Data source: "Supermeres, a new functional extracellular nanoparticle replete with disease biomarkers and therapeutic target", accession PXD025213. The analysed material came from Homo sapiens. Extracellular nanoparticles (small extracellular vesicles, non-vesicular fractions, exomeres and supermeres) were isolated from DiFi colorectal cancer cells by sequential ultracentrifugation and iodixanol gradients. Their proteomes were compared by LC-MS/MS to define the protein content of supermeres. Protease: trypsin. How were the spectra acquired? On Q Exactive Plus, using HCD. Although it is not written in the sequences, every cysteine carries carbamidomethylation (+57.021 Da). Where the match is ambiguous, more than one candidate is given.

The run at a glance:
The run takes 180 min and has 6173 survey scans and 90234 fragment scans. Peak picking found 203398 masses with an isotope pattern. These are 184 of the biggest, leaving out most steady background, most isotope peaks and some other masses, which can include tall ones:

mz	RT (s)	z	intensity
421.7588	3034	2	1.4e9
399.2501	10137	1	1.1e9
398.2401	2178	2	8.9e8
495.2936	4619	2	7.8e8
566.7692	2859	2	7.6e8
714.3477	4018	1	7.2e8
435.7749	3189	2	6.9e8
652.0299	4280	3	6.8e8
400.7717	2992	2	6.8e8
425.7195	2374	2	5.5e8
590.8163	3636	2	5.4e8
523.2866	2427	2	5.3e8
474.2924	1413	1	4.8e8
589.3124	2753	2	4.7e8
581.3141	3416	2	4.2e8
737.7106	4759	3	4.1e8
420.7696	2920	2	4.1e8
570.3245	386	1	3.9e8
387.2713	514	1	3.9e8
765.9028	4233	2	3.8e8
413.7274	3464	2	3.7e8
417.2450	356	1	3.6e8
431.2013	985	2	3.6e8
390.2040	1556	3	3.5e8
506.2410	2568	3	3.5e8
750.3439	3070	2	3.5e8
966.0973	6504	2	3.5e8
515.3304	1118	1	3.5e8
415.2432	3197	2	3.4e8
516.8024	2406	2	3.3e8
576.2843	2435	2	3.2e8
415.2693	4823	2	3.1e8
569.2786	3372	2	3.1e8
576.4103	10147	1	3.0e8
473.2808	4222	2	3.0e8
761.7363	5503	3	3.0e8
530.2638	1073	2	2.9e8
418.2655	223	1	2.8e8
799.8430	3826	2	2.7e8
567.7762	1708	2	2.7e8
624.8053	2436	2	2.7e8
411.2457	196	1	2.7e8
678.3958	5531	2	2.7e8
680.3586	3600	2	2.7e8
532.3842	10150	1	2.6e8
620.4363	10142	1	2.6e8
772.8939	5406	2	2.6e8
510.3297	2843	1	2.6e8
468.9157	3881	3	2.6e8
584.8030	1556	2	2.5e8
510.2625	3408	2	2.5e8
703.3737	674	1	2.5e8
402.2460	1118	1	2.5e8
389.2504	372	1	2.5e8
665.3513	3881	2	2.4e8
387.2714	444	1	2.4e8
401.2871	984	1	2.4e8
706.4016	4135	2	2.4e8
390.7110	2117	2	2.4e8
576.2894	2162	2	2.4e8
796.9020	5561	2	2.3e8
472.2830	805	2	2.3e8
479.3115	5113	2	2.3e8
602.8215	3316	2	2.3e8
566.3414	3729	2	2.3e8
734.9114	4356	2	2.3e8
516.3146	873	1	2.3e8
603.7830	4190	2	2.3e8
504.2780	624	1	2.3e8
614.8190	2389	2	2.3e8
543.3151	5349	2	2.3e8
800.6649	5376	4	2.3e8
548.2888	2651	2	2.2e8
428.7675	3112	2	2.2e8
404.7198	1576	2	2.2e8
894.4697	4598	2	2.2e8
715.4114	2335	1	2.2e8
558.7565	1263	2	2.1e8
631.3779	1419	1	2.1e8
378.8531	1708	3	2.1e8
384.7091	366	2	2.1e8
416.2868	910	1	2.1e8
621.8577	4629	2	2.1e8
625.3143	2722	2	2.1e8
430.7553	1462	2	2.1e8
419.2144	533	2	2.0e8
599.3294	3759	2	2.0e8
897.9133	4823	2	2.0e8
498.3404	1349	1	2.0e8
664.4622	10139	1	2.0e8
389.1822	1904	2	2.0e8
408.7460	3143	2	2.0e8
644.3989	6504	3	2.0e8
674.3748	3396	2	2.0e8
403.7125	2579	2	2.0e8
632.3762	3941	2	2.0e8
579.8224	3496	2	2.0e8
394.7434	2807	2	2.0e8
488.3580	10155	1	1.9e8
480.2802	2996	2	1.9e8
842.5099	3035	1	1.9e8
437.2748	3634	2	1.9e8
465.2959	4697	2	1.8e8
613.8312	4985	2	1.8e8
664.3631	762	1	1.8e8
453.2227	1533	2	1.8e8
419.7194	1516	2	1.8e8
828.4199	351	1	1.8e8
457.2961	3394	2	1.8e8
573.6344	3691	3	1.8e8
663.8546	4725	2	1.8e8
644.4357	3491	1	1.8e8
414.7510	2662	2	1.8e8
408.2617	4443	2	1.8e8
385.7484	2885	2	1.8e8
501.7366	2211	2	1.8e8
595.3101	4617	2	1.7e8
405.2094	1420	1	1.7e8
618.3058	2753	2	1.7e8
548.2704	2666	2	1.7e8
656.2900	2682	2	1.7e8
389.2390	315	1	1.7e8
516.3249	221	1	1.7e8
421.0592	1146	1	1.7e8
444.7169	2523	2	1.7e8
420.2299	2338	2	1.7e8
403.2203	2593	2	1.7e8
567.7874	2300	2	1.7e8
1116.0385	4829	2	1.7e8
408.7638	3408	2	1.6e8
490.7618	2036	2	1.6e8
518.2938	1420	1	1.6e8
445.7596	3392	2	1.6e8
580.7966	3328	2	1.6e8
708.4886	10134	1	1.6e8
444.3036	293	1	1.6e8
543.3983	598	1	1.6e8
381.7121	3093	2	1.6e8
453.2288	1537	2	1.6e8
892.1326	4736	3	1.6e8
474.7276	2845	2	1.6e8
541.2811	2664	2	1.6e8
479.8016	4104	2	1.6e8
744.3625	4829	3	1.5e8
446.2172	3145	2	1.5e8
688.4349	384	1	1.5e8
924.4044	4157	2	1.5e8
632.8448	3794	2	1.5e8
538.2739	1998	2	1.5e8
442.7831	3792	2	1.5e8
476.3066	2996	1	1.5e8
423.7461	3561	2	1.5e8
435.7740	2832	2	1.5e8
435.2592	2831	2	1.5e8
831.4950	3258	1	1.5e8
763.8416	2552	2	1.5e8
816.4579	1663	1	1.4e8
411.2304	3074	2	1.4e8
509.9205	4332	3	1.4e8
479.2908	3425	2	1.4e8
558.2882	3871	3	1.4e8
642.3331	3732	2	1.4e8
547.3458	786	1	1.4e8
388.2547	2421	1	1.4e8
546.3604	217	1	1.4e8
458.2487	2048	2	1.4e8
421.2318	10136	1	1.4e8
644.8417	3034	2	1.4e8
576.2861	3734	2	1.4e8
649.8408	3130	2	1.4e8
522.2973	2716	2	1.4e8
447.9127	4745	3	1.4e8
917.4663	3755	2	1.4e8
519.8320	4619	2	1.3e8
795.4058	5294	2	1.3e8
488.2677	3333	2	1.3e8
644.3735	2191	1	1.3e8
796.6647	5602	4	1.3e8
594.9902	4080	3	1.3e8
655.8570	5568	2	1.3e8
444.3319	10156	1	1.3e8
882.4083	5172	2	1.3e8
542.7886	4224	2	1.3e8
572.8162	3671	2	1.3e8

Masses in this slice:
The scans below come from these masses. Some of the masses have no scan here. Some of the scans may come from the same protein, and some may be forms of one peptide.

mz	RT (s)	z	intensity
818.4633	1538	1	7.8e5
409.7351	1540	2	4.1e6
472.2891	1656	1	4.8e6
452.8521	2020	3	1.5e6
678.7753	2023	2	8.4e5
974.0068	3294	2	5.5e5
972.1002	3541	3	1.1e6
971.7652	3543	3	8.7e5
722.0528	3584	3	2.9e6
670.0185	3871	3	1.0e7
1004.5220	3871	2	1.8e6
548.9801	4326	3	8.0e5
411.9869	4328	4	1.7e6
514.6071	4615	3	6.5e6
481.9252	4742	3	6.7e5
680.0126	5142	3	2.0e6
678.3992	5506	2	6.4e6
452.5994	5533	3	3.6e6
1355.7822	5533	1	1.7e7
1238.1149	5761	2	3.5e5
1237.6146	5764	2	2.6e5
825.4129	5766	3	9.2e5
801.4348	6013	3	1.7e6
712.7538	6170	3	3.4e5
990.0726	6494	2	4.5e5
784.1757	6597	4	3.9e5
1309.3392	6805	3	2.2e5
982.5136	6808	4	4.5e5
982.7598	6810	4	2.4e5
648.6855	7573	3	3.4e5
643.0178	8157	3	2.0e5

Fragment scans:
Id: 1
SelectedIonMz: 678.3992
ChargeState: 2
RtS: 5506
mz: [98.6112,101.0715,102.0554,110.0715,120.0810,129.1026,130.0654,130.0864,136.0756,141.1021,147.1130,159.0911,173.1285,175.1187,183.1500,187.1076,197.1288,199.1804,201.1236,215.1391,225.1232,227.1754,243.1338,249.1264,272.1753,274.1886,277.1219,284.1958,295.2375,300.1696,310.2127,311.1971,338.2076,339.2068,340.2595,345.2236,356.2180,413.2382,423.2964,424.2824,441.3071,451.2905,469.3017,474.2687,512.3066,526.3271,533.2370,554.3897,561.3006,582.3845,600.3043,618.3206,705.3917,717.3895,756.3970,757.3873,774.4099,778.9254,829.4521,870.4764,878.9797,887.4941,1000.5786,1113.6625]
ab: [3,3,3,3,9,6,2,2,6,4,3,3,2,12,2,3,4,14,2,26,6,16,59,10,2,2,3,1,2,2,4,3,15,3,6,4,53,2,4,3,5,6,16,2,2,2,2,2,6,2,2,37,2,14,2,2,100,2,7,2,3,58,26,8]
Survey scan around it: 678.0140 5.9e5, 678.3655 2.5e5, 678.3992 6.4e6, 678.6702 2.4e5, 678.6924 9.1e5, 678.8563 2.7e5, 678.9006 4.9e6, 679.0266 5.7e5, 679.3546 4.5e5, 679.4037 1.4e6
Interpreted peaks:
175.1187,y1+ +R
274.1886,y2+ +V
345.2236,y3+ +A
474.2687,y4+ +E
561.3006,y5+ +S
618.3206,y6+ +G
717.3895,y7+ +V
774.4099,y8+ +G
887.4941,y9+ +L
1000.5786,y10+ +L
1113.6625,y11+ +L
243.1338,b2+ +EL
356.2180,b3+ +L
469.3017,b4+ +L
582.3845,b5+ +L
600.3043,y6-H2O+
756.3970,y8-H2O+
757.3873,y8-NH3+
225.1232,b2-H2O+
338.2076,b3-H2O+
451.2905,b4-H2O+
102.0554,a1+
215.1391,a2+
441.3071,a4+
554.3897,a5+
199.1804,int LL-CO
227.1754,int LL
284.1958,int LLG
340.2595,int LLL
Top candidate: ELLLLGVGSEAVR
ID confidence: 0.99
From: von Willebrand factor A domain-containing protein 2 (VWA2, Q5GFL6)

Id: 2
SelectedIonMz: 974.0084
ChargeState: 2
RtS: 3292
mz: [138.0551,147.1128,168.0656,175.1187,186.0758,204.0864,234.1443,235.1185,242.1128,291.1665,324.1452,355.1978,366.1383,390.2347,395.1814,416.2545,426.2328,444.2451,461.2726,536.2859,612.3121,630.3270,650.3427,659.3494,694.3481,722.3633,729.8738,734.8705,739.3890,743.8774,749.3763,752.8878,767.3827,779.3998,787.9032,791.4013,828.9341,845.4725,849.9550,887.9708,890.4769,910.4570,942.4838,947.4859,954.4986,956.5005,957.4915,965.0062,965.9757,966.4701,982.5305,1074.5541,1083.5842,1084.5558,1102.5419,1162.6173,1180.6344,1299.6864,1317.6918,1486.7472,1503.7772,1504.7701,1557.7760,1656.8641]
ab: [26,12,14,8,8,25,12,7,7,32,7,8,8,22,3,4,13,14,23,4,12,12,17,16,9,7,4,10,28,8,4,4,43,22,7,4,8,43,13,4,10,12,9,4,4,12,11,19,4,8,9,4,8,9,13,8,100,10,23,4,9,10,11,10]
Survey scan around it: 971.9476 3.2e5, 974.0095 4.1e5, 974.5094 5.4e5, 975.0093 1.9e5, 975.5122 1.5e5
Interpreted peaks:
147.1128,y1+ +K
234.1443,y2+ +S
291.1665,y3+ +G
390.2347,y4+ +V
461.2726,y5+ +A
845.4725,y9+
982.5305,y10+ +H
1083.5842,y11+ +T
1180.6344,y12+ +P
1317.6918,y13+ +H
659.3494,y13++
1503.7772,y14+ +W
787.9032,y15++ +A
887.9708,y17++ +SL
444.2451,b5+
630.3270,b6+ +W
767.3827,b7+ +H
1102.5419,b10+ +PTH
694.3481,b13++ +PST
1486.7472,b14+ +V
743.8774,b14++
1557.7760,b15+ +A
779.3998,b15++
1656.8641,b16+ +V
828.9341,b16++
1162.6173,y12-H2O+
1299.6864,y13-H2O+
650.3427,y13-H2O++
242.1128,b3-H2O+
355.1978,b4-H2O+
426.2328,b5-H2O+
612.3121,b6-H2O+
749.3763,b7-H2O+
947.4859,b9-H2O+
734.8705,b14-H2O++
739.3890,a7+
1074.5541,a10+
965.0062,prec-H2O++
235.1185,int HP
324.1452,int WH
395.1814,int AWH
1504.7701,y14+ iso1
Top candidate: ATSLAWHPTHPSTVAVGSK
ID confidence: 0.99
From: DNA damage-binding protein 2 (DDB2, Q92466)

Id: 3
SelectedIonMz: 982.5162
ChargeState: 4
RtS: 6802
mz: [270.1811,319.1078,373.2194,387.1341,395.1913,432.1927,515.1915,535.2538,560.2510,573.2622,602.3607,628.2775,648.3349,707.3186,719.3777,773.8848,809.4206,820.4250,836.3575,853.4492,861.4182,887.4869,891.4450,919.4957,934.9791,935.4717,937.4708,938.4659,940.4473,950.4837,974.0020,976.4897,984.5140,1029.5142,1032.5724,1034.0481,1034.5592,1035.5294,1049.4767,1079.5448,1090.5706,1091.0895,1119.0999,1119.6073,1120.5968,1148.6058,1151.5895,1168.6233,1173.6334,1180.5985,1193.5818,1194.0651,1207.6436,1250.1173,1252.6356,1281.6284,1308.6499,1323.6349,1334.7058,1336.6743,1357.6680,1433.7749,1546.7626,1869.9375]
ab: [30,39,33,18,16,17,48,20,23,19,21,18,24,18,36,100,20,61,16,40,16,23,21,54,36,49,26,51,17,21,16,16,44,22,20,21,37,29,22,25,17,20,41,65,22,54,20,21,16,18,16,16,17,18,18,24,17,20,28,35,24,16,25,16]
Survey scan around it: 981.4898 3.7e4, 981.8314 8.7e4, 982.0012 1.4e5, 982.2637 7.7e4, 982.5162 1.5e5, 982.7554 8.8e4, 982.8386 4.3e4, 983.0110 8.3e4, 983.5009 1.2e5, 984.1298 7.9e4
Interpreted peaks:
373.2194,y3+ +PTR
602.3607,y5+ +TK
887.4869,y8+ +GLD
1034.5592,y9+ +F
1334.7058,y12+ +QTA
1433.7749,y13+ +V
853.4492,y16++ +GSQ
934.9791,y17++ +Y
984.5140,y18++ +V
1034.0481,y19++ +V
1119.0999,y21++ +GL
1168.6233,y22++ +V
319.1078,b3+ +SCA
432.1927,b4+ +L
560.2510,b5+ +Q
707.3186,b6+ +F
836.3575,b7+ +E
1049.4767,b9+ +VN
270.1811,int VGL
1119.6073,y21++ iso1
Top candidate: SCALQFEVNPDVTQVGLVVYGSQVQTAFGLDTKPTR with an M+2 precursor
ID confidence: 0.90
Not ruled out: SCALQFEVNPDVTQ[Deamidated]VGLVVYGSQVQTAFGLDTKPTR with an M+1 precursor, 0.05
From: von Willebrand factor A domain-containing protein 2 (VWA2, Q5GFL6)

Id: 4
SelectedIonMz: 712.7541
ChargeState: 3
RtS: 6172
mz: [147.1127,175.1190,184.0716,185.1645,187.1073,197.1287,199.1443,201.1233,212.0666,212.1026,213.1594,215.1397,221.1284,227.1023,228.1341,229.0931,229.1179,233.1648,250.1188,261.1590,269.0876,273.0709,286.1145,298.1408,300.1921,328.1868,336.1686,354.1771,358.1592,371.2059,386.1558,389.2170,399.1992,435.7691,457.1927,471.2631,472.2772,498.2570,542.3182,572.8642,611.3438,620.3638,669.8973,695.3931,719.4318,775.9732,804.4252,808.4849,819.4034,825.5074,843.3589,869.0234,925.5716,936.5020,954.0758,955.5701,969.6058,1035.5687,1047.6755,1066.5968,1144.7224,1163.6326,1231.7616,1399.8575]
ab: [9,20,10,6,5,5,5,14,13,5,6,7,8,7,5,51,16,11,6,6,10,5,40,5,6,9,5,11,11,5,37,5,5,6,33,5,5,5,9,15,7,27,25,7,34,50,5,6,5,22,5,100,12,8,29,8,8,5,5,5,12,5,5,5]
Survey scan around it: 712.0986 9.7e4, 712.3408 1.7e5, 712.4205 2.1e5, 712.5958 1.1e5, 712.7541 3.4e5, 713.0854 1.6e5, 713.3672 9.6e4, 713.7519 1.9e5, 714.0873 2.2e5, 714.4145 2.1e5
Interpreted peaks:
175.1190,y1+ +R
542.3182,y10++
620.3638,y12++ +GV
669.8973,y13++ +V
719.4318,y14++ +V
775.9732,y15++ +L
825.5074,y16++ +V
869.0234,y17++ +S
925.5716,y18++ +I
954.0758,y19++ +G
229.0931,b2+ +NN
286.1145,b3+ +G
399.1992,b4+ +I
1066.5968,y10-NH3+
212.0666,b2-NH3+
269.0876,b3-NH3+
371.2059,a4+
185.1645,int VL-CO
187.1073,int SV
197.1287,int PV
199.1443,int VV
201.1233,int IS
213.1594,int VL
300.1921,int ISV
Top candidate: NNGISVLVVGVGPVLSEGLRR with an M+1 precursor
ID confidence: 0.99
From: von Willebrand factor A domain-containing protein 2 (VWA2, Q5GFL6)

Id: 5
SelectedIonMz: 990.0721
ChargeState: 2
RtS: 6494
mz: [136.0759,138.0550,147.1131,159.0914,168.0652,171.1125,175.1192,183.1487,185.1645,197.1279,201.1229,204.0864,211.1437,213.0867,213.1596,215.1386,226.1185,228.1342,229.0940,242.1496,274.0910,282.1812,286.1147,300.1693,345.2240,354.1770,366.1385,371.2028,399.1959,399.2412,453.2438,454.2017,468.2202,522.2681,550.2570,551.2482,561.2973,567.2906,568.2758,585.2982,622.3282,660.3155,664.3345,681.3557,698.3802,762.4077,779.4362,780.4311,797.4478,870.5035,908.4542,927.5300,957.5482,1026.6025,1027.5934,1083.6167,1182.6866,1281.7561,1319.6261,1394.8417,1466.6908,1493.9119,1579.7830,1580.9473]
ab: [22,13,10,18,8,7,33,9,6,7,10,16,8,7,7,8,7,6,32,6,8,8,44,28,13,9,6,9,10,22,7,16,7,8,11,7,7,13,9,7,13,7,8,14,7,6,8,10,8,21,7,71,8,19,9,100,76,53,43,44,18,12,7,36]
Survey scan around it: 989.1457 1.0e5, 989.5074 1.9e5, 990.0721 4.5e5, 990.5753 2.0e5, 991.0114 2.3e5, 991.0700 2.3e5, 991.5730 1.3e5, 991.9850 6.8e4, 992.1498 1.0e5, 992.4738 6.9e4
Interpreted peaks:
175.1192,y1+ +R
345.2240,y3+ +GL
561.2973,y5+ +SE
870.5035,y8+ +PVL
927.5300,y9+ +G
1026.6025,y10+ +V
1083.6167,y11+ +G
1182.6866,y12+ +V
1281.7561,y13+ +V
1394.8417,y14+ +L
1493.9119,y15+ +V
1580.9473,y16+ +S
229.0940,b2+ +NN
286.1147,b3+ +G
399.1959,b4+ +I
585.2982,b6+ +SV
698.3802,b7+ +L
797.4478,b8+ +V
468.2202,b5-H2O+
567.2906,b6-H2O+
568.2758,b6-NH3+
681.3557,b7-NH3+
779.4362,b8-H2O+
780.4311,b8-NH3+
371.2028,a4+
171.1125,int GI
185.1645,int VL-CO
197.1279,int PV
201.1229,int IS
213.1596,int VL
Top candidate: NNGISVLVVGVGPVLSEGLR
ID confidence: 0.99
From: von Willebrand factor A domain-containing protein 2 (VWA2, Q5GFL6)
Another precursor seems to contribute: LWVIFPGEEGLDYGGVAR (2+), giving b2+ 300.1693, b3+ 399.2412, y6+ 622.3282, y13+ 1319.6261, y14+ 1466.6908, y15+ 1579.7830

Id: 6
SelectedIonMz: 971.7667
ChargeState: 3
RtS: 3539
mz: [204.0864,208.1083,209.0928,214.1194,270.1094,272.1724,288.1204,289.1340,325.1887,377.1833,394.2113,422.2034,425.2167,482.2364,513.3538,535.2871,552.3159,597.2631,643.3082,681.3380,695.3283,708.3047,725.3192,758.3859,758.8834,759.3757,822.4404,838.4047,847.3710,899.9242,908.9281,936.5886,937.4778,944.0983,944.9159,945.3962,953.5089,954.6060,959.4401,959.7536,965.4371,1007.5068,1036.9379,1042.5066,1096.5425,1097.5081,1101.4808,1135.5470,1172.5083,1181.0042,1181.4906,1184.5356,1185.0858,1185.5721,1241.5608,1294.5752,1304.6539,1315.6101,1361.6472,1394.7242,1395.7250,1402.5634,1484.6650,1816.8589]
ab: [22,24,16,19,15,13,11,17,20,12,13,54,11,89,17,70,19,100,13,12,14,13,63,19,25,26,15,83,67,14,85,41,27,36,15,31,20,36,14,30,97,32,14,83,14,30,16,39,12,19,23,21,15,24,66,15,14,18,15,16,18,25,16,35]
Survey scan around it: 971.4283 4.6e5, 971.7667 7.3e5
Interpreted peaks:
425.2167,y3+ +SYR
482.2364,y4+ +G
597.2631,y5+ +N[Deamidated]
725.3192,y6+ +Q
838.4047,y7+ +L
1097.5081,y9+ +CV
1184.5356,y10+ +S
1241.5608,y11+ +G
1484.6650,y13+ +NE
1036.9379,y18++
1181.0042,y20++ +CK
1294.5752,y22++ +NL
325.1887,b3+ +QPV
552.3159,b5+ +NL
937.4778,b8+ +CKP
708.3047,y6-NH3+
208.1083,b2-H2O+
209.0928,b2-NH3+
422.2034,b4-NH3+
535.2871,b5-NH3+
695.3283,b6-NH3+
822.4404,b7-H2O+
1007.5068,b9-NH3+
965.4371,prec-H2O+++
214.1194,int VN
289.1340,int CK
Top candidate: QPVNLCKPSPCM[Oxidation]NEGSCVLQN[Deamidated]GSYR with an M+1 precursor
ID confidence: 0.90
From: von Willebrand factor A domain-containing protein 2 (VWA2, Q5GFL6)

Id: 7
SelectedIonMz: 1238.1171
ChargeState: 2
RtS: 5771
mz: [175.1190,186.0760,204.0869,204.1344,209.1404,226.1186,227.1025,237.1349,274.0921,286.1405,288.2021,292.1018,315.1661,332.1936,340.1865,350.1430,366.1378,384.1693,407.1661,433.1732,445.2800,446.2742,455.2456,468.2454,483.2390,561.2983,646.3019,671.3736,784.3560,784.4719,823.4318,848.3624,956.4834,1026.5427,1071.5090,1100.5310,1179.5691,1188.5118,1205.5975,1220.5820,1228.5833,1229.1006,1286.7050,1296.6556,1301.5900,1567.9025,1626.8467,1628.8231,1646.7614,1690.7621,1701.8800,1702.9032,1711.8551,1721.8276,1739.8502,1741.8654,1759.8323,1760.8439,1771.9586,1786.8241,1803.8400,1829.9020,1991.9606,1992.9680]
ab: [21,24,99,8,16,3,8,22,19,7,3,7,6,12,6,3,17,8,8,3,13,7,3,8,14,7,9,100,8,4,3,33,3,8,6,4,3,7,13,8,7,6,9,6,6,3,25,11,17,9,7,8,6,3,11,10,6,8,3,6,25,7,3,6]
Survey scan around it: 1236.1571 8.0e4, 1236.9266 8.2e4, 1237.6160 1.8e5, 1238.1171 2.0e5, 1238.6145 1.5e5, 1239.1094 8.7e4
Interpreted peaks:
204.1344,y2+ +GK
332.1936,y3+ +Q
445.2800,y4+ +L
671.3736,y6+ +PE
784.4719,y7+ +I
1026.5427,y9+ +NQ
1286.7050,y11+ +LF
1626.8467,y14+ +PQD
1741.8654,y15+ +D
1991.9606,y17+ +YS
237.1349,b2+ +HV
384.1693,b3+ +M[Oxidation]
483.2390,b4+ +V
646.3019,b5+ +Y
848.3624,b7+ +SD
1188.5118,b10+ +PQD
1301.5900,b11+ +L
1690.7621,b14+ +FNQ
1803.8400,b15+ +I
315.1661,y3-NH3+
1739.8502,b15-CH4SO+
1786.8241,b15-NH3+
209.1404,a2+
455.2456,a4+
1228.5833,prec-H2O++
1229.1006,prec-NH3++
226.1186,int PQ
227.1025,int PE
340.1865,int IPE
468.2454,int QIPE
1992.9680,y17+ iso1
Top candidate: HVM[Oxidation]VYSDPQDLFNQIPELQGK with an M+1 precursor
ID confidence: 0.99
From: von Willebrand factor A domain-containing protein 2 (VWA2, Q5GFL6)

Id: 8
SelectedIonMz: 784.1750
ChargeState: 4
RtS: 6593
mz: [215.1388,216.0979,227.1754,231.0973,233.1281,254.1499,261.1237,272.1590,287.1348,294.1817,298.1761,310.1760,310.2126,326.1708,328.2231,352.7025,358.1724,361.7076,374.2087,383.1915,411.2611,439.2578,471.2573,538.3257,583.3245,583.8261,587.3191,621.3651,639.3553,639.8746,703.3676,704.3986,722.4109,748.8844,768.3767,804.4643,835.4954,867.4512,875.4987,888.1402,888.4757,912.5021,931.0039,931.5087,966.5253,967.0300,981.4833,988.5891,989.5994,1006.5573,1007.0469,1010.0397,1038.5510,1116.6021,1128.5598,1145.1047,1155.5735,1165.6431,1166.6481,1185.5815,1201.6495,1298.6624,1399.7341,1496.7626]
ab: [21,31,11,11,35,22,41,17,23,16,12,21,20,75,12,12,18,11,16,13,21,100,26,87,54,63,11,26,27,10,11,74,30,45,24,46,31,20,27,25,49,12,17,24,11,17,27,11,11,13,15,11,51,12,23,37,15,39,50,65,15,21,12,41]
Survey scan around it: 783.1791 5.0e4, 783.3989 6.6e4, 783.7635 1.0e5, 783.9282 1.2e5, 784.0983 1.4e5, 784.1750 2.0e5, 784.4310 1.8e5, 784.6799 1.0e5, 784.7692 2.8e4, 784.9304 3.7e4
Interpreted peaks:
703.3676,y11++
931.0039,y16++
966.5253,y17++ +A
1010.0397,y18++ +S
1038.5510,y19++ +G
1116.6021,y21++ +GV
1145.1047,y22++ +G
1201.6495,y23++ +L
888.1402,y25+++ +PY
272.1590,b3+ +AIS
471.2573,b5+ +QA
1006.5573,y19-CH4SO++
254.1499,b3-H2O+
383.1915,b4-NH3+
216.0979,int GSA
287.1348,int SQA
374.2087,int PYL
587.3191,int PYLGGV
888.4757,y25+++ iso1
931.5087,y16++ iso1
967.0300,y17++ iso1
Top candidate: AISQAPYLGGVGSAGTALLHIYDKVM[Oxidation]TVQR with an M+1 precursor
ID confidence: 0.90
From: von Willebrand factor A domain-containing protein 2 (VWA2, Q5GFL6)

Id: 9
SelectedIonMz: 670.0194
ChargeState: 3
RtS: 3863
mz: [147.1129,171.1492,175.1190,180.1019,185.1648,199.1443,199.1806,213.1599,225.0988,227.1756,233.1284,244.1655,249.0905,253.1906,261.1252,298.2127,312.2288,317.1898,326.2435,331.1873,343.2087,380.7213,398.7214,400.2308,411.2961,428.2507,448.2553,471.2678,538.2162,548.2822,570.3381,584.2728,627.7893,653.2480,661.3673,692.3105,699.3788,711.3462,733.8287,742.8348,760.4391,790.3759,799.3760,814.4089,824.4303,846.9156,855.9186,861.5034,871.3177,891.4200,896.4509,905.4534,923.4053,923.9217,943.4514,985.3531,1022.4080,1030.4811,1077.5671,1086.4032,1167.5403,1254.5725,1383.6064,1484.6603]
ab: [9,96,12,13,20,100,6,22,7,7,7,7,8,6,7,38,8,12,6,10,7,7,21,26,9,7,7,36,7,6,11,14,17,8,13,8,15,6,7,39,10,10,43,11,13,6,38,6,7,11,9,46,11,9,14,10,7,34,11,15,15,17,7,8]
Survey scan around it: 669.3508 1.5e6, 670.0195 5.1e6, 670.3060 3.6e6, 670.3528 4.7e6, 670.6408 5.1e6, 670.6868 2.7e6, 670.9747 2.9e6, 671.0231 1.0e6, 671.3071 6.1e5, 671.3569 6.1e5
Interpreted peaks:
175.1190,y1+ +R
343.2087,y3+ +PA
400.2308,y4+ +G
471.2678,y5+ +A
570.3381,y6+ +V
699.3788,y7+ +E
814.4089,y8+ +D
943.4514,y9+ +E
1030.4811,y10+ +S
1167.5403,y11+ +H
584.2728,y11++
1254.5725,y12+ +S
627.7893,y12++
1383.6064,y13+ +E
692.3105,y13++
1484.6603,y14+ +T
742.8348,y14++
799.3760,y15++ +L
855.9186,y16++ +L
905.4534,y17++ +V
199.1443,b2+ +VV
298.2127,b3+ +V
411.2961,b4+ +L
733.8287,y14-H2O++
790.3759,y15-H2O++
846.9156,y16-H2O++
896.4509,y17-H2O++
171.1492,a2+
185.1648,int VL-CO
199.1806,int LL-CO
213.1599,int VL
225.0988,int SH
227.1756,int LL
312.2288,int VVL
326.2435,int VLL
Top candidate: VVVLLTESHSEDEVAGPAR
ID confidence: 0.99
From: von Willebrand factor A domain-containing protein 2 (VWA2, Q5GFL6)

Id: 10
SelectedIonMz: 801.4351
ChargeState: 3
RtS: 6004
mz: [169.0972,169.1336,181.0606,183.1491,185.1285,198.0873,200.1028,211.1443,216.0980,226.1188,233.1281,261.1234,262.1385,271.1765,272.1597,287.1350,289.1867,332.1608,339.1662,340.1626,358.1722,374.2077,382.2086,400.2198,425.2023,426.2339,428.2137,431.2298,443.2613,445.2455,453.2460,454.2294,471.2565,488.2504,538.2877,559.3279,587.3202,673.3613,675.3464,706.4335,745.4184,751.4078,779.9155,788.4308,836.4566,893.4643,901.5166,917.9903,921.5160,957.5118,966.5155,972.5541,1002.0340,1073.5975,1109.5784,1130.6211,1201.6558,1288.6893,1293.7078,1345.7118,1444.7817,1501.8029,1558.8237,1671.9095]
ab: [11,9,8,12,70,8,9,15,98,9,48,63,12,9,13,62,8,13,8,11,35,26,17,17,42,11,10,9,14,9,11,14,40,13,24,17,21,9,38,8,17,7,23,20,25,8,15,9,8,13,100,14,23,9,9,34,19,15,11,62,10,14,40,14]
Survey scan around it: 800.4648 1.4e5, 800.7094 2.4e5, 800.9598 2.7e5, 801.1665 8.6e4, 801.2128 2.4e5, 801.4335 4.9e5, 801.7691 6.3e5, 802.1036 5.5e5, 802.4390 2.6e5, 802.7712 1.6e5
Interpreted peaks:
262.1385,y2+ +DK
425.2023,y3+ +Y
538.2877,y4+ +I
675.3464,y5+ +H
788.4308,y6+ +L
901.5166,y7+ +L
972.5541,y8+ +A
1073.5975,y9+ +T
1130.6211,y10+ +G
1201.6558,y11+ +A
1288.6893,y12+ +S
1345.7118,y13+ +G
673.3613,y13++
1444.7817,y14+ +V
1501.8029,y15+ +G
751.4078,y15++
1558.8237,y16+ +G
779.9155,y16++
1671.9095,y17+ +L
836.4566,y17++
917.9903,y18++ +Y
966.5155,y19++ +P
1002.0340,y20++ +A
1109.5784,y22++ +SQ
185.1285,b2+ +AI
272.1597,b3+ +S
400.2198,b4+ +Q
471.2565,b5+ +A
957.5118,y19-H2O++
382.2086,b4-H2O+
453.2460,b5-H2O+
454.2294,b5-NH3+
443.2613,a5+
169.0972,int AP
198.0873,int SQ-H2O
200.1028,int QA
216.0980,int SQ
233.1281,int PY-CO
261.1234,int PY
287.1350,int SQA
332.1608,int APY
374.2077,int PYL
431.2298,int PYLG
445.2455,int APYL
488.2504,int PYLGG
587.3202,int PYLGGV
Top candidate: AISQAPYLGGVGSAGTALLHIYDK
ID confidence: 0.99
From: von Willebrand factor A domain-containing protein 2 (VWA2, Q5GFL6)

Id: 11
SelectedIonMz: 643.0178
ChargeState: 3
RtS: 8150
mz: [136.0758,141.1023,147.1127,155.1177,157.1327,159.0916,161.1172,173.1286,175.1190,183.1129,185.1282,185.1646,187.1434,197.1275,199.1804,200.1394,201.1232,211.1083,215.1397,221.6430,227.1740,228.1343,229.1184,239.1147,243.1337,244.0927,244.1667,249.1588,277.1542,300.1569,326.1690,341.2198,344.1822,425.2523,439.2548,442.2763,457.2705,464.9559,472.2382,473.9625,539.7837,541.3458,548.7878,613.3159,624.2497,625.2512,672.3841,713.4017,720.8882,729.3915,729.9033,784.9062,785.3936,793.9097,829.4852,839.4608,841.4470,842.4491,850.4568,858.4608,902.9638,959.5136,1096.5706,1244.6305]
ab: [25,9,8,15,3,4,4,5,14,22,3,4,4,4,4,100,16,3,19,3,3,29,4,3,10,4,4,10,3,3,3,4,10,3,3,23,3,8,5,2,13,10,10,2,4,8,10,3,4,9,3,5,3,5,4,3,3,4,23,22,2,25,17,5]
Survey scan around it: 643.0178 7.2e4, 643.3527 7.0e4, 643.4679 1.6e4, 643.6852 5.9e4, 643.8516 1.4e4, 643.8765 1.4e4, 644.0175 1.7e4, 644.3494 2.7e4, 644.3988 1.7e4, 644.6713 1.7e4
Interpreted peaks:
175.1190,y1+ +R
442.2763,y4+ +PAV
221.6430,y4++
541.3458,y5+ +V
672.3841,y6+ +M
858.4608,y7+ +W
959.5136,y8+ +T
1096.5706,y9+ +H
548.7878,y9++
729.3915,y12++ +TLF
793.9097,y13++ +E
850.4568,y14++ +L
228.1343,b2+ +NI
341.2198,b3+ +L
425.2523,y4-NH3+
841.4470,y7-NH3+
539.7837,y9-H2O++
613.3159,y10-H2O++
784.9062,y13-H2O++
785.3936,y13-NH3++
211.1083,b2-NH3+
200.1394,a2+
187.1434,int TL-CO
197.1275,int VP
199.1804,int IL-CO
215.1397,int TL
227.1740,int IL
239.1147,int HT
243.1337,int LE
326.1690,int LET-H2O
344.1822,int LET
159.0916,imm(W)
Top candidate: NILETLFHTWMVPAVR
ID confidence: 0.99
From: Xylosyl- and glucuronyltransferase LARGE2 (LARGE2, Q8N3Y3)

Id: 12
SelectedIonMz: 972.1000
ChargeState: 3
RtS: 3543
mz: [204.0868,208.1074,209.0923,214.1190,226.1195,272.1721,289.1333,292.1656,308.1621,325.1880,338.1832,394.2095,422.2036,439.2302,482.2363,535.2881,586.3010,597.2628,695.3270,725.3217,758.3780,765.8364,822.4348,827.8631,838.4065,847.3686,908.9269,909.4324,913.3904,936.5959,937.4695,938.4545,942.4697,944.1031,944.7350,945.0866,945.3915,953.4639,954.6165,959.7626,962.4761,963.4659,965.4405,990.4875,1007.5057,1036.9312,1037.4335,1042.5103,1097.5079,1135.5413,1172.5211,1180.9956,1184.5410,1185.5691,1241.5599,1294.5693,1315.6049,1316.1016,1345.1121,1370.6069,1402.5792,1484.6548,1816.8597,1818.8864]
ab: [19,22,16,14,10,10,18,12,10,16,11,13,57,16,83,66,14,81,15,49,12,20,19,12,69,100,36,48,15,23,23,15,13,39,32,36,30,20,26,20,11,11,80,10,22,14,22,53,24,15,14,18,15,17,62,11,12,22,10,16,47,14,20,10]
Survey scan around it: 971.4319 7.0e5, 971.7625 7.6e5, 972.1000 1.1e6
Interpreted peaks:
338.1832,y2+ +YR
482.2363,y4+ +GS
597.2628,y5+ +N[Deamidated]
725.3217,y6+ +Q
838.4065,y7+ +L
937.4695,y8+ +V
1097.5079,y9+ +C
1184.5410,y10+ +S
1241.5599,y11+ +G
1370.6069,y12+ +E
1484.6548,y13+ +N
1036.9312,y18++
1180.9956,y20++ +CK
1294.5693,y22++ +NL
226.1195,b2+ +QP
325.1880,b3+ +V
439.2302,b4+ +N
208.1074,b2-H2O+
209.0923,b2-NH3+
308.1621,b3-NH3+
422.2036,b4-NH3+
535.2881,b5-NH3+
695.3270,b6-NH3+
822.4348,b7-H2O+
1007.5057,b9-NH3+
827.8631,b14-NH3++
965.4405,prec-H2O+++
214.1190,int VN
289.1333,int CK
1037.4335,y18++ iso1
Top candidate: QPVNLCKPSPCM[Oxidation]NEGSCVLQN[Deamidated]GSYR with an M+2 precursor
ID confidence: 0.80
Not ruled out: something else, 0.20
From: von Willebrand factor A domain-containing protein 2 (VWA2, Q5GFL6), if the peptide is right

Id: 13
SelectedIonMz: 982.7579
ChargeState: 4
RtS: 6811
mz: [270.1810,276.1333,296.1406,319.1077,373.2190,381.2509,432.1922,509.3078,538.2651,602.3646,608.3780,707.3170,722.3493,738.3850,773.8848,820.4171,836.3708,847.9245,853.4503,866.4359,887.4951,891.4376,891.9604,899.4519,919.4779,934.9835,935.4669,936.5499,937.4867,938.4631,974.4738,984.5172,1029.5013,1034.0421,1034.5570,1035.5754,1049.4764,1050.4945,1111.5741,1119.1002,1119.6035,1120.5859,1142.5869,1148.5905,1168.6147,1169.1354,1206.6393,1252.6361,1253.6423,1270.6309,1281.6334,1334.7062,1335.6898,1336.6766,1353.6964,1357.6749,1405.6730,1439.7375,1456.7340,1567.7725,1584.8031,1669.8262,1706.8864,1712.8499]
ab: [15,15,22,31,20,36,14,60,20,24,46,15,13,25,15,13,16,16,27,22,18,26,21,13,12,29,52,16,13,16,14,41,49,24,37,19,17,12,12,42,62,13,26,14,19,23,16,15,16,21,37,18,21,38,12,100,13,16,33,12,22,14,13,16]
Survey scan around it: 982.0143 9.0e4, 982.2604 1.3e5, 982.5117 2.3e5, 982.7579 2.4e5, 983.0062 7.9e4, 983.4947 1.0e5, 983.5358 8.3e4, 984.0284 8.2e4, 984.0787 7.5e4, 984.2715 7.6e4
Interpreted peaks:
373.2190,y3+ +PTR
602.3646,y5+ +TK
887.4951,y8+ +GLD
1034.5570,y9+ +F
1206.6393,y11+ +TA
1334.7062,y12+ +Q
853.4503,y16++
934.9835,y17++ +Y
984.5172,y18++ +V
1034.0421,y19++ +V
1119.1002,y21++ +GL
1168.6147,y22++ +V
319.1077,b3+ +SCA
432.1922,b4+ +L
707.3170,b6+ +QF
836.3708,b7+ +E
1049.4764,b9+ +VN
270.1810,int VGL
276.1333,int AFG
1119.6035,y21++ iso1
Top candidate: SCALQFEVNPDVTQVGLVVYGSQVQTAFGLDTKPTR with an M+3 precursor
ID confidence: 0.85
Not ruled out: something else, 0.15
From: von Willebrand factor A domain-containing protein 2 (VWA2, Q5GFL6)

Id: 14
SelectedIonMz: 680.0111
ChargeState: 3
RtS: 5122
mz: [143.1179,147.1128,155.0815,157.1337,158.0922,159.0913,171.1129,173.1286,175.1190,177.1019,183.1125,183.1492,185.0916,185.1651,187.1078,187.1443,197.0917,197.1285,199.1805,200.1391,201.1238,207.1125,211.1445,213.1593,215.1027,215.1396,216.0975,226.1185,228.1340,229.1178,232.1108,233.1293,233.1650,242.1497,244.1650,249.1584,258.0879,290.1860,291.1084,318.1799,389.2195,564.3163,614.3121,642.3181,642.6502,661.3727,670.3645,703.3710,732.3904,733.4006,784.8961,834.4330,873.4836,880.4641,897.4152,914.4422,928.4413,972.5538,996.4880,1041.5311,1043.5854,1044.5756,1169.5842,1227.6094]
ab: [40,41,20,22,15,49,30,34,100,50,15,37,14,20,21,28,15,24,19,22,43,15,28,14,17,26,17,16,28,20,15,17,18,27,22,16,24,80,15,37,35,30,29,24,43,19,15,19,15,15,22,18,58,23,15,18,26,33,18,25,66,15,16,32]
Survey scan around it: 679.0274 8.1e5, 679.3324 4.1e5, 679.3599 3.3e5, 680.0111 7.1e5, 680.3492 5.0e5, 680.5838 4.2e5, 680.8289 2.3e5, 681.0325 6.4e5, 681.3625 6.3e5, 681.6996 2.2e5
Interpreted peaks:
175.1190,y1+ +R
928.4413,y8+
1041.5311,y9+ +L
1169.5842,y10+ +Q
784.8961,y13++ +WNV
834.4330,y14++ +V
914.4422,y15++ +C
642.3181,y16+++ +P
211.1445,b2+ +LP
158.0922,y1-NH3+
183.1492,a2+
159.0913,imm(W)
642.6502,y16+++ iso1
Top candidate: LPCVWNVQLSDHTLAER
ID confidence: 0.90
From: Xylosyl- and glucuronyltransferase LARGE2 (LARGE2, Q8N3Y3)

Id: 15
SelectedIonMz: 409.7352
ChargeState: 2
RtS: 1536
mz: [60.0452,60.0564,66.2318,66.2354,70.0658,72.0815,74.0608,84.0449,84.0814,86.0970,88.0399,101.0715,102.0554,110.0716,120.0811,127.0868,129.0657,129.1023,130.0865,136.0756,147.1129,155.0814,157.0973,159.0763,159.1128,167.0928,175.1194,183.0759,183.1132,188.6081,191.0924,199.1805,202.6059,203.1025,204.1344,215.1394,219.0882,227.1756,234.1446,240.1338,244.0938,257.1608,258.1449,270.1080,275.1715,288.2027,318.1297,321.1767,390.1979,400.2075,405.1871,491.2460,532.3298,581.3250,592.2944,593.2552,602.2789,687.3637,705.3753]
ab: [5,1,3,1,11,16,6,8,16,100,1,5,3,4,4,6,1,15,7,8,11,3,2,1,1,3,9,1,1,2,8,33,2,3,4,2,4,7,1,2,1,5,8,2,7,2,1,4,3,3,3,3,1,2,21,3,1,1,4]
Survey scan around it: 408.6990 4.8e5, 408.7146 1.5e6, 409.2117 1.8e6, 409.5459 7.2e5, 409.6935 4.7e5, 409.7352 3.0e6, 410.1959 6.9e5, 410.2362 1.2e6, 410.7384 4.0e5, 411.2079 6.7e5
Interpreted peaks:
147.1129,y1+ +K
275.1715,y2+ +Q
390.1979,y3+ +D
491.2460,y4+ +T
592.2944,y5+ +T
705.3753,y6+ +L
227.1756,b2+ +LL
129.1023,y1-H2O+
130.0865,y1-NH3+
257.1608,y2-H2O+
258.1449,y2-NH3+
687.3637,y6-H2O+
199.1805,a2+
203.1025,int TT
215.1394,int LT
244.0938,int DQ
318.1297,int TTD
74.0608,imm(T)
84.0449,imm(Q-NH3)
84.0814,imm(K-NH3)
86.0970,imm(L/I)
88.0399,imm(D)
101.0715,imm(Q)
Top candidate: LLTTDQK
ID confidence: 0.99
From: DNA damage-binding protein 2 (DDB2, Q92466)

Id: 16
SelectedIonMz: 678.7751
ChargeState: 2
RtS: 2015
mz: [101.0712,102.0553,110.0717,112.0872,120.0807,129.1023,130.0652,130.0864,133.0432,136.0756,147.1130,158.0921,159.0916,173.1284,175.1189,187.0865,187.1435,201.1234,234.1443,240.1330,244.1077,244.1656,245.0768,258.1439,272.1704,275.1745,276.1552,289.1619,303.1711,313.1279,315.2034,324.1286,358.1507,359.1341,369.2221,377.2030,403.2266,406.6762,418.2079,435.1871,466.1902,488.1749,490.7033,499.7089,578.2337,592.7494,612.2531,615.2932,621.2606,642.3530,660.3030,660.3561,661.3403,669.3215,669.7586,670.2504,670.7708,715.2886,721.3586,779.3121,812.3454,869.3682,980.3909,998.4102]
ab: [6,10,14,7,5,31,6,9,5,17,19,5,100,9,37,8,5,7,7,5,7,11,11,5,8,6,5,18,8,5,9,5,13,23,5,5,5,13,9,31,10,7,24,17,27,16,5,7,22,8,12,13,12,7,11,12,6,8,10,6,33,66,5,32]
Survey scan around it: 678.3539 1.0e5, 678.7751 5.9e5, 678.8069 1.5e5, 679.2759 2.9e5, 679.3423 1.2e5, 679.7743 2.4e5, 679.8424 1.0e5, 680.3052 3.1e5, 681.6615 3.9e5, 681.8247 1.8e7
Interpreted peaks:
175.1189,y1+ +R
289.1619,y2+ +N
418.2079,y3+ +E
578.2337,y4+ +C
715.2886,y5+ +H
358.1507,y5++
812.3454,y6+ +P
406.6762,y6++
869.3682,y7+ +G
435.1871,y7++
998.4102,y8+ +E
499.7089,y8++
592.7494,y9++ +W
621.2606,y10++ +G
359.1341,b3+ +DGW
488.1749,b4+ +E
779.3121,b7+ +GPH
158.0921,y1-NH3+
980.3909,y8-H2O+
490.7033,y8-H2O++
612.2531,y10-H2O++
244.1077,int GW
102.0553,imm(E)
110.0717,imm(H)
112.0872,imm(R-NH3)
133.0432,imm(C(cam))
159.0916,imm(W)
Top candidate: DGWEGPHCENR
ID confidence: 0.99
From: von Willebrand factor A domain-containing protein 2 (VWA2, Q5GFL6)

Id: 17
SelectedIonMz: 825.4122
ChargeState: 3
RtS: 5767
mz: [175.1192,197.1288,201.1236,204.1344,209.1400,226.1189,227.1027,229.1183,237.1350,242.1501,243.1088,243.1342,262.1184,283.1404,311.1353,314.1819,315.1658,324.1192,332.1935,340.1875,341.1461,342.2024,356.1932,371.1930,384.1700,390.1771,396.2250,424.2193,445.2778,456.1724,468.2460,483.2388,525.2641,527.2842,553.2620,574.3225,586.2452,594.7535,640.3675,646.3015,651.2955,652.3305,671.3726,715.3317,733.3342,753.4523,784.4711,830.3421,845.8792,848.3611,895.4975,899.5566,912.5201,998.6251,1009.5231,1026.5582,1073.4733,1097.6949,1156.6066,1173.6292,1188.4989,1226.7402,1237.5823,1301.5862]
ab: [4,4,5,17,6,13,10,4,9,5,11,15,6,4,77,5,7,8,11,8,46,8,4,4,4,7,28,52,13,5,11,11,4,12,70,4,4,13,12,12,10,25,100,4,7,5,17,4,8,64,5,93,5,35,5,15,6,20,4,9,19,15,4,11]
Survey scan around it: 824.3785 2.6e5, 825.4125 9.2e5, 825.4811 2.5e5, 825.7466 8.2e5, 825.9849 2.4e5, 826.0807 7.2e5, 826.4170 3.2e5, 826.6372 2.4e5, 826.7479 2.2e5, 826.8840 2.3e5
Interpreted peaks:
204.1344,y2+ +GK
332.1935,y3+ +Q
445.2778,y4+ +L
574.3225,y5+ +E
671.3726,y6+ +P
912.5201,y8+ +QI
1026.5582,y9+ +N
1173.6292,y10+ +F
237.1350,b2+ +HV
384.1700,b3+ +M[Oxidation]
483.2388,b4+ +V
646.3015,b5+ +Y
733.3342,b6+ +S
848.3611,b7+ +D
1073.4733,b9+ +PQ
1188.4989,b10+ +D
594.7535,b10++
1301.5862,b11+ +L
651.2955,b11++
845.8792,b14++ +FNQ
314.1819,y3-H2O+
315.1658,y3-NH3+
895.4975,y8-NH3+
1009.5231,y9-NH3+
1156.6066,y10-NH3+
586.2452,b10-NH3++
1237.5823,b11-CH4SO+
209.1400,a2+
340.1875,int IPE
341.1461,int DPQ
356.1932,int NQI
371.1930,int ELQ
390.1771,int FNQ
456.1724,int DPQD
468.2460,int QIPE
525.2641,int PELQG
Top candidate: HVM[Oxidation]VYSDPQDLFNQIPELQGK
ID confidence: 0.99
From: von Willebrand factor A domain-containing protein 2 (VWA2, Q5GFL6)

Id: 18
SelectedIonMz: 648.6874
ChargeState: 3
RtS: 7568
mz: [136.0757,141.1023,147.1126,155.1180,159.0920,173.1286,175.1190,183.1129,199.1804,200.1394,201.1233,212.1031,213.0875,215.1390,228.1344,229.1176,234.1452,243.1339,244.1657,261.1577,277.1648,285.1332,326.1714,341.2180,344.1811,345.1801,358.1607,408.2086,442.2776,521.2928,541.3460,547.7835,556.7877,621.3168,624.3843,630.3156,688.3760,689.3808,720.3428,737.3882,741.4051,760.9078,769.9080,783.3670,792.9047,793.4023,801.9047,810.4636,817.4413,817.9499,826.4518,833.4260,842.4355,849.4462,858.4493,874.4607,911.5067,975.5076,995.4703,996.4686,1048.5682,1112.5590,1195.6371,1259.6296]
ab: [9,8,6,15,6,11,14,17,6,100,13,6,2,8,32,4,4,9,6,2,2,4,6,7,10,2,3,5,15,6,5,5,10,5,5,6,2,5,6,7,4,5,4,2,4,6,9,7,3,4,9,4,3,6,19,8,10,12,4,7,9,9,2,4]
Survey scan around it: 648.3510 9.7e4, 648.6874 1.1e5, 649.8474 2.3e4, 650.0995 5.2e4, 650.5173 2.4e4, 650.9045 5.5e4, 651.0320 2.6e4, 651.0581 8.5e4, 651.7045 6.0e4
Interpreted peaks:
175.1190,y1+ +R
442.2776,y4+ +PAV
541.3460,y5+ +V
688.3760,y6+ +M[Oxidation]
874.4607,y7+ +W
975.5076,y8+ +T
1112.5590,y9+ +H
556.7877,y9++
1259.6296,y10+ +F
630.3156,y10++
737.3882,y12++ +TL
801.9047,y13++ +E
858.4493,y14++ +L
228.1344,b2+ +NI
341.2180,b3+ +L
624.3843,y6-CH4SO+
810.4636,y7-CH4SO+
911.5067,y8-CH4SO+
1048.5682,y9-CH4SO+
547.7835,y9-H2O++
1195.6371,y10-CH4SO+
621.3168,y10-H2O++
769.9080,y13-CH4SO++
792.9047,y13-H2O++
793.4023,y13-NH3++
826.4518,y14-CH4SO++
849.4462,y14-H2O++
200.1394,a2+
215.1390,int TL
243.1339,int LE
261.1577,int LF
285.1332,int FH
326.1714,int LET-H2O
344.1811,int LET
159.0920,imm(W)
689.3808,y6+ iso1
Top candidate: NILETLFHTWM[Oxidation]VPAVR with an M+1 precursor
ID confidence: 0.99
From: Xylosyl- and glucuronyltransferase LARGE2 (LARGE2, Q8N3Y3)

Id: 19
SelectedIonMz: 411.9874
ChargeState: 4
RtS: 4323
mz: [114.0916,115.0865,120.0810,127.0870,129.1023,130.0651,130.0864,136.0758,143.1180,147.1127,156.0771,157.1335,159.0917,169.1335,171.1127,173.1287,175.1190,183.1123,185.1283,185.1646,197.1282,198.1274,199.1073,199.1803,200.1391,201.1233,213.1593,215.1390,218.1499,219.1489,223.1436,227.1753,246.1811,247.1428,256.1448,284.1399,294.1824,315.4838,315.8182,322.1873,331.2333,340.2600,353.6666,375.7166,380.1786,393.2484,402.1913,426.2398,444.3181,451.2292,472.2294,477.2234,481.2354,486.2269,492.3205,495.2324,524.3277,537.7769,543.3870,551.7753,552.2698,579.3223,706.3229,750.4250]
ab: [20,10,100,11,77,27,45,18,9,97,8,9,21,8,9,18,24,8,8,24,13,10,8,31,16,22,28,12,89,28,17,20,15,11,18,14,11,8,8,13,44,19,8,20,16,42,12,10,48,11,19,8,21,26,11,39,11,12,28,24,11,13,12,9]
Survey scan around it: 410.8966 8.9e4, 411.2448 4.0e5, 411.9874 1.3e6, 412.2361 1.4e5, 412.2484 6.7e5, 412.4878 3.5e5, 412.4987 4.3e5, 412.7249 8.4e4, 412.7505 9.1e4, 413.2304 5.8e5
Interpreted peaks:
147.1127,y1+ +K
218.1499,y2+ +A
331.2333,y3+ +I
444.3181,y4+ +I
543.3870,y5+ +V
706.3229,b6+
353.6666,b6++
402.1913,b7++ +P
495.2324,b8++ +W
551.7753,b9++ +I
129.1023,y1-H2O+
130.0864,y1-NH3+
200.1391,y2-H2O+
201.1233,y2-NH3+
486.2269,b8-H2O++
159.0917,imm(W)
Top candidate: KDHSHTPWIVIIAK
ID confidence: 0.99
From: NEDD8-activating enzyme E1 regulatory subunit (NAE1, Q13564)

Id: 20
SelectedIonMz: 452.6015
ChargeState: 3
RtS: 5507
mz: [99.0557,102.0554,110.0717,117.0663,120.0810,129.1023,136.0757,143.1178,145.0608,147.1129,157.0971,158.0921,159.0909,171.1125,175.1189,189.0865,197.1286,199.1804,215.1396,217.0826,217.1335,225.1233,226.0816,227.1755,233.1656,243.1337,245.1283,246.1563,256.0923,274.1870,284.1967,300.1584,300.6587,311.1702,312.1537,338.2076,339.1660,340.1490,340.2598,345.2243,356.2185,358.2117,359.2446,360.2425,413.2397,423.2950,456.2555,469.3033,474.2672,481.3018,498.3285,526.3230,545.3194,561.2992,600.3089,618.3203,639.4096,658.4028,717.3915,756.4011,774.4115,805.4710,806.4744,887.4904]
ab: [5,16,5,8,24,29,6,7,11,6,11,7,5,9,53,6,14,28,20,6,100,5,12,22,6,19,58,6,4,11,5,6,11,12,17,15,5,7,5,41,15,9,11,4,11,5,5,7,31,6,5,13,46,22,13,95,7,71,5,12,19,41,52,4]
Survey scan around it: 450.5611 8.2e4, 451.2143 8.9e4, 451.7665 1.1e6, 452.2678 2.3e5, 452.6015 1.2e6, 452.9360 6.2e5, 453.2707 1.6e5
The same neutral mass as scan 1, at another charge and at about the same time. Recurring here: scan 1's y2+, y3+, y4+, y5+, y6+, y7+, y8+ and y9+.
Interpreted peaks:
175.1189,y1+ +R
274.1870,y2+ +V
345.2243,y3+ +A
474.2672,y4+ +E
561.2992,y5+ +S
618.3203,y6+ +G
717.3915,y7+ +V
774.4115,y8+ +G
887.4904,y9+ +L
243.1337,b2+ +EL
356.2185,b3+ +L
469.3033,b4+ +L
639.4096,b6+ +LG
158.0921,y1-NH3+
456.2555,y4-H2O+
600.3089,y6-H2O+
300.6587,y6-H2O++
756.4011,y8-H2O+
225.1233,b2-H2O+
338.2076,b3-H2O+
102.0554,a1+
215.1396,a2+
284.1967,int LLG
340.2598,int LLL
Top candidate: ELLLLGVGSEAVR
ID confidence: 0.99
From: von Willebrand factor A domain-containing protein 2 (VWA2, Q5GFL6)

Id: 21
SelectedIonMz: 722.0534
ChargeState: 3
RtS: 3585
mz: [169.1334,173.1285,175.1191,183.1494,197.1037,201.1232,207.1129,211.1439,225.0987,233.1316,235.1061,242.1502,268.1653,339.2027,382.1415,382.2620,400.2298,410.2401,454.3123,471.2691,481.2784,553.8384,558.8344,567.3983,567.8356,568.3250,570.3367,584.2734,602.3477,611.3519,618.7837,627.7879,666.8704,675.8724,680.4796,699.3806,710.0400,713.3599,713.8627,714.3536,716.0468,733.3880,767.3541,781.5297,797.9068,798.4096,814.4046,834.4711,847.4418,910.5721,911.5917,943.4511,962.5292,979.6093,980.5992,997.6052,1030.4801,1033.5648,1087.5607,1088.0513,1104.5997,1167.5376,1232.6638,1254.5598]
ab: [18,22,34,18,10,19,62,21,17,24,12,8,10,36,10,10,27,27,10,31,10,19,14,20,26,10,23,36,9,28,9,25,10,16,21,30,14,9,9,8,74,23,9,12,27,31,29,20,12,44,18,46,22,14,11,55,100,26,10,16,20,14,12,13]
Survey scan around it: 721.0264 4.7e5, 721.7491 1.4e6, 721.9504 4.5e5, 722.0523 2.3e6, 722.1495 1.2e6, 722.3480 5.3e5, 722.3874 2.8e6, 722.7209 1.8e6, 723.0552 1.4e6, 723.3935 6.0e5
Against scan 9, the neutral mass is about 156.10 Da heavier. Shared peaks include that scan's y6+, y7+, y8+, y9+, y10+, y11+, y11++ and y12++. Moved by the same mass: that scan's b3+ to 454.3123 (b4+ here), b4+ to 567.3983 (b5+ here).
Interpreted peaks:
175.1191,y1+ +R
400.2298,y4+ +GPA
471.2691,y5+ +A
570.3367,y6+ +V
699.3806,y7+ +E
814.4046,y8+ +D
943.4511,y9+ +E
1030.4801,y10+ +S
1167.5376,y11+ +H
584.2734,y11++
627.7879,y12++ +S
454.3123,b4+
567.3983,b5+ +L
680.4796,b6+ +L
781.5297,b7+ +T
910.5721,b8+ +E
997.6052,b9+ +S
567.8356,b10++ +H
611.3519,b11++ +S
675.8724,b12++ +E
733.3880,b13++ +D
797.9068,b14++ +E
847.4418,b15++ +V
618.7837,y12-H2O++
382.2620,b7-H2O++
558.8344,b10-H2O++
602.3477,b11-H2O++
666.8704,b12-H2O++
716.0468,prec-H2O+++
197.1037,int SH-CO
225.0987,int SH
798.4096,b14++ iso1
Top candidate: RVVVLLTESHSEDEVAGPAR
ID confidence: 0.99
From: von Willebrand factor A domain-containing protein 2 (VWA2, Q5GFL6)

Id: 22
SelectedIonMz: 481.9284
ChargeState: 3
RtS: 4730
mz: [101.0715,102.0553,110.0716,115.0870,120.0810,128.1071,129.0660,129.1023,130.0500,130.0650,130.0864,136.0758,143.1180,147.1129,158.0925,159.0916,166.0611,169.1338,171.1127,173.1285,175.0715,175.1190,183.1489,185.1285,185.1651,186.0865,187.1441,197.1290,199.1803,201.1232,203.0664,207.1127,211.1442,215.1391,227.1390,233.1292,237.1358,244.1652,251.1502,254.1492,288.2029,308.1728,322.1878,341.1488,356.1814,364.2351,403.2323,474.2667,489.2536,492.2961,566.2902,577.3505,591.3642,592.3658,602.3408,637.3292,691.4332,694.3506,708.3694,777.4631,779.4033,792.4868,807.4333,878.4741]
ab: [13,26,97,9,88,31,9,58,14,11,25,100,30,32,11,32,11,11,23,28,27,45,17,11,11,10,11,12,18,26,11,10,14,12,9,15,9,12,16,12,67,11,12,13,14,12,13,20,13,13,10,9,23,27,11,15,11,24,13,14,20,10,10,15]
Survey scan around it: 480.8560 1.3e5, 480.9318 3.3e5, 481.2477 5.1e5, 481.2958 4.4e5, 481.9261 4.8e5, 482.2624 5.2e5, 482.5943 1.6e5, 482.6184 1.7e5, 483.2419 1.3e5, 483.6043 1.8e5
Interpreted peaks:
175.1190,y1+ +R
288.2029,y2+ +L
403.2323,y3+ +D
474.2667,y4+ +A
637.3292,y5+ +Y
708.3694,y6+ +A
779.4033,y7+ +A
878.4741,y8+ +V
203.0664,b2+ +DS
566.2902,b5+ +LIH
807.4333,b8+ +VAA
158.0925,y1-NH3+
175.0715,a2+
308.1728,int HVA
364.2351,int LIH
110.0716,imm(H)
136.0758,imm(Y)
Top candidate: DSLIHVAAYADLR
ID confidence: 0.99
From: von Willebrand factor A domain-containing protein 2 (VWA2, Q5GFL6)

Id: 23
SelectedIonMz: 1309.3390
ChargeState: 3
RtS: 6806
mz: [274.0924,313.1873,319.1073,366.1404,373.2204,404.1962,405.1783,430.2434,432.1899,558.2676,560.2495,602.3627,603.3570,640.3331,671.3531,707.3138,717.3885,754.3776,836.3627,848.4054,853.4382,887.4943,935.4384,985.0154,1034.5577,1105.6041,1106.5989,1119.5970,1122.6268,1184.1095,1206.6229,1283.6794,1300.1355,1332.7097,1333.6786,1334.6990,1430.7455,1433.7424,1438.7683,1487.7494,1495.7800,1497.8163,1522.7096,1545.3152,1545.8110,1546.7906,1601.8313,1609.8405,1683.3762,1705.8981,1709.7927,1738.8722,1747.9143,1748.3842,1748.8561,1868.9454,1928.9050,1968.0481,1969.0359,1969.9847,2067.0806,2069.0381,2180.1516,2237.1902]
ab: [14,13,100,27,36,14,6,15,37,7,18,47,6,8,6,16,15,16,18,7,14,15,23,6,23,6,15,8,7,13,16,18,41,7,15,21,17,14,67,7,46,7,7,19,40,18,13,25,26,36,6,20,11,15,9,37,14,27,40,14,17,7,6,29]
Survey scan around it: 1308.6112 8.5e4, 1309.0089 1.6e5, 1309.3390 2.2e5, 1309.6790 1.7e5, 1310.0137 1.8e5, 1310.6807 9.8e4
Interpreted peaks:
373.2204,y3+ +PTR
602.3627,y5+ +TK
717.3885,y6+ +D
887.4943,y8+ +GL
1034.5577,y9+ +F
1105.6041,y10+ +A
1334.6990,y12+ +QT
1705.8981,y16+
853.4382,y16++
1868.9454,y17+ +Y
1968.0481,y18+ +V
2067.0806,y19+ +V
2180.1516,y20+ +L
2237.1902,y21+ +G
1332.7097,y25++
1438.7683,y27++ +PD
1495.7800,y28++ +N
1545.3152,y29++ +V
1609.8405,y30++ +E
1683.3762,y31++ +F
319.1073,b3+ +SCA
432.1899,b4+ +L
560.2495,b5+ +Q
707.3138,b6+ +F
836.3627,b7+ +E
935.4384,b8+ +V
1738.8722,y32-NH3++
404.1962,a4+
313.1873,int ALQ
405.1783,int QFE
640.3331,int PDVTQV
1106.5989,y10+ iso1
1545.8110,y29++ iso1
1969.0359,y18+ iso1
Top candidate: SCALQFEVNPDVTQVGLVVYGSQVQTAFGLDTKPTR with an M+1 precursor
ID confidence: 0.99
From: von Willebrand factor A domain-containing protein 2 (VWA2, Q5GFL6)

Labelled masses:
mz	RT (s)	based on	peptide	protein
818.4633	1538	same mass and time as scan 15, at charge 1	LLTTDQK	DDB2
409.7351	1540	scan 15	LLTTDQK	DDB2
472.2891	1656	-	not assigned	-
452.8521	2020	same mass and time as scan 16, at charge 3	DGWEGPHCENR	VWA2
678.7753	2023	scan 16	DGWEGPHCENR	VWA2
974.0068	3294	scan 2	ATSLAWHPTHPSTVAVGSK	DDB2
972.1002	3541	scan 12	QPVNLCKPSPCM[Oxidation]NEGSCVLQN[Deamidated]GSYR with an M+2 precursor (uncertain)	VWA2, if the peptide is right
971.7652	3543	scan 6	QPVNLCKPSPCM[Oxidation]NEGSCVLQN[Deamidated]GSYR with an M+1 precursor	VWA2
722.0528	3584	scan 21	RVVVLLTESHSEDEVAGPAR	VWA2
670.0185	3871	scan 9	VVVLLTESHSEDEVAGPAR	VWA2
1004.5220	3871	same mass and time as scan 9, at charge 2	VVVLLTESHSEDEVAGPAR	VWA2
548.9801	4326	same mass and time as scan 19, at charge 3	KDHSHTPWIVIIAK	NAE1
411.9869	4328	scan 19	KDHSHTPWIVIIAK	NAE1
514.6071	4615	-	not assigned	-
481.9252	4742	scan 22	DSLIHVAAYADLR	VWA2
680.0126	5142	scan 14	LPCVWNVQLSDHTLAER	LARGE2
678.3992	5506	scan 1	ELLLLGVGSEAVR	VWA2
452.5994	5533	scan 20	ELLLLGVGSEAVR	VWA2
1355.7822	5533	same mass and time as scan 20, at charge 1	ELLLLGVGSEAVR	VWA2
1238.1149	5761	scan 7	HVM[Oxidation]VYSDPQDLFNQIPELQGK with an M+1 precursor	VWA2
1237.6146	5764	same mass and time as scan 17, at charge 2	HVM[Oxidation]VYSDPQDLFNQIPELQGK	VWA2
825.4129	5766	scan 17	HVM[Oxidation]VYSDPQDLFNQIPELQGK	VWA2
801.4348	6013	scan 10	AISQAPYLGGVGSAGTALLHIYDK	VWA2
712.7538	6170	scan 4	NNGISVLVVGVGPVLSEGLRR with an M+1 precursor	VWA2
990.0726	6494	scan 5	NNGISVLVVGVGPVLSEGLR	VWA2
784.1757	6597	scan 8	AISQAPYLGGVGSAGTALLHIYDKVM[Oxidation]TVQR with an M+1 precursor	VWA2
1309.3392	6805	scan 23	SCALQFEVNPDVTQVGLVVYGSQVQTAFGLDTKPTR with an M+1 precursor	VWA2
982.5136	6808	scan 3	SCALQFEVNPDVTQVGLVVYGSQVQTAFGLDTKPTR with an M+2 precursor	VWA2
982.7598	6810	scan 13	SCALQFEVNPDVTQVGLVVYGSQVQTAFGLDTKPTR with an M+3 precursor	VWA2
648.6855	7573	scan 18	NILETLFHTWM[Oxidation]VPAVR with an M+1 precursor	LARGE2
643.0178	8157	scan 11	NILETLFHTWMVPAVR	LARGE2

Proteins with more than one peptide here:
- Scans 1, 3, 4, 5, 6, 7, 8, 9, 10, 13, 16, 17, 20, 21, 22 and 23: 12 peptides of von Willebrand factor A domain-containing protein 2 (VWA2, Q5GFL6). These scans cover residues 447-466, 472-484, 496-516, 556-591, 597-626, 657-677, 683-695, 711-735 and 740-750 of its 755 residues. Scan 12 may belong here too.
- Scans 2 and 15: 2 peptides of DNA damage-binding protein 2 (DDB2, Q92466). These scans cover residues 114-132 and 303-309 of its 427 residues.
- Scans 11, 14 and 18: 2 peptides of Xylosyl- and glucuronyltransferase LARGE2 (LARGE2, Q8N3Y3). These scans cover residues 139-154 and 311-327 of its 721 residues.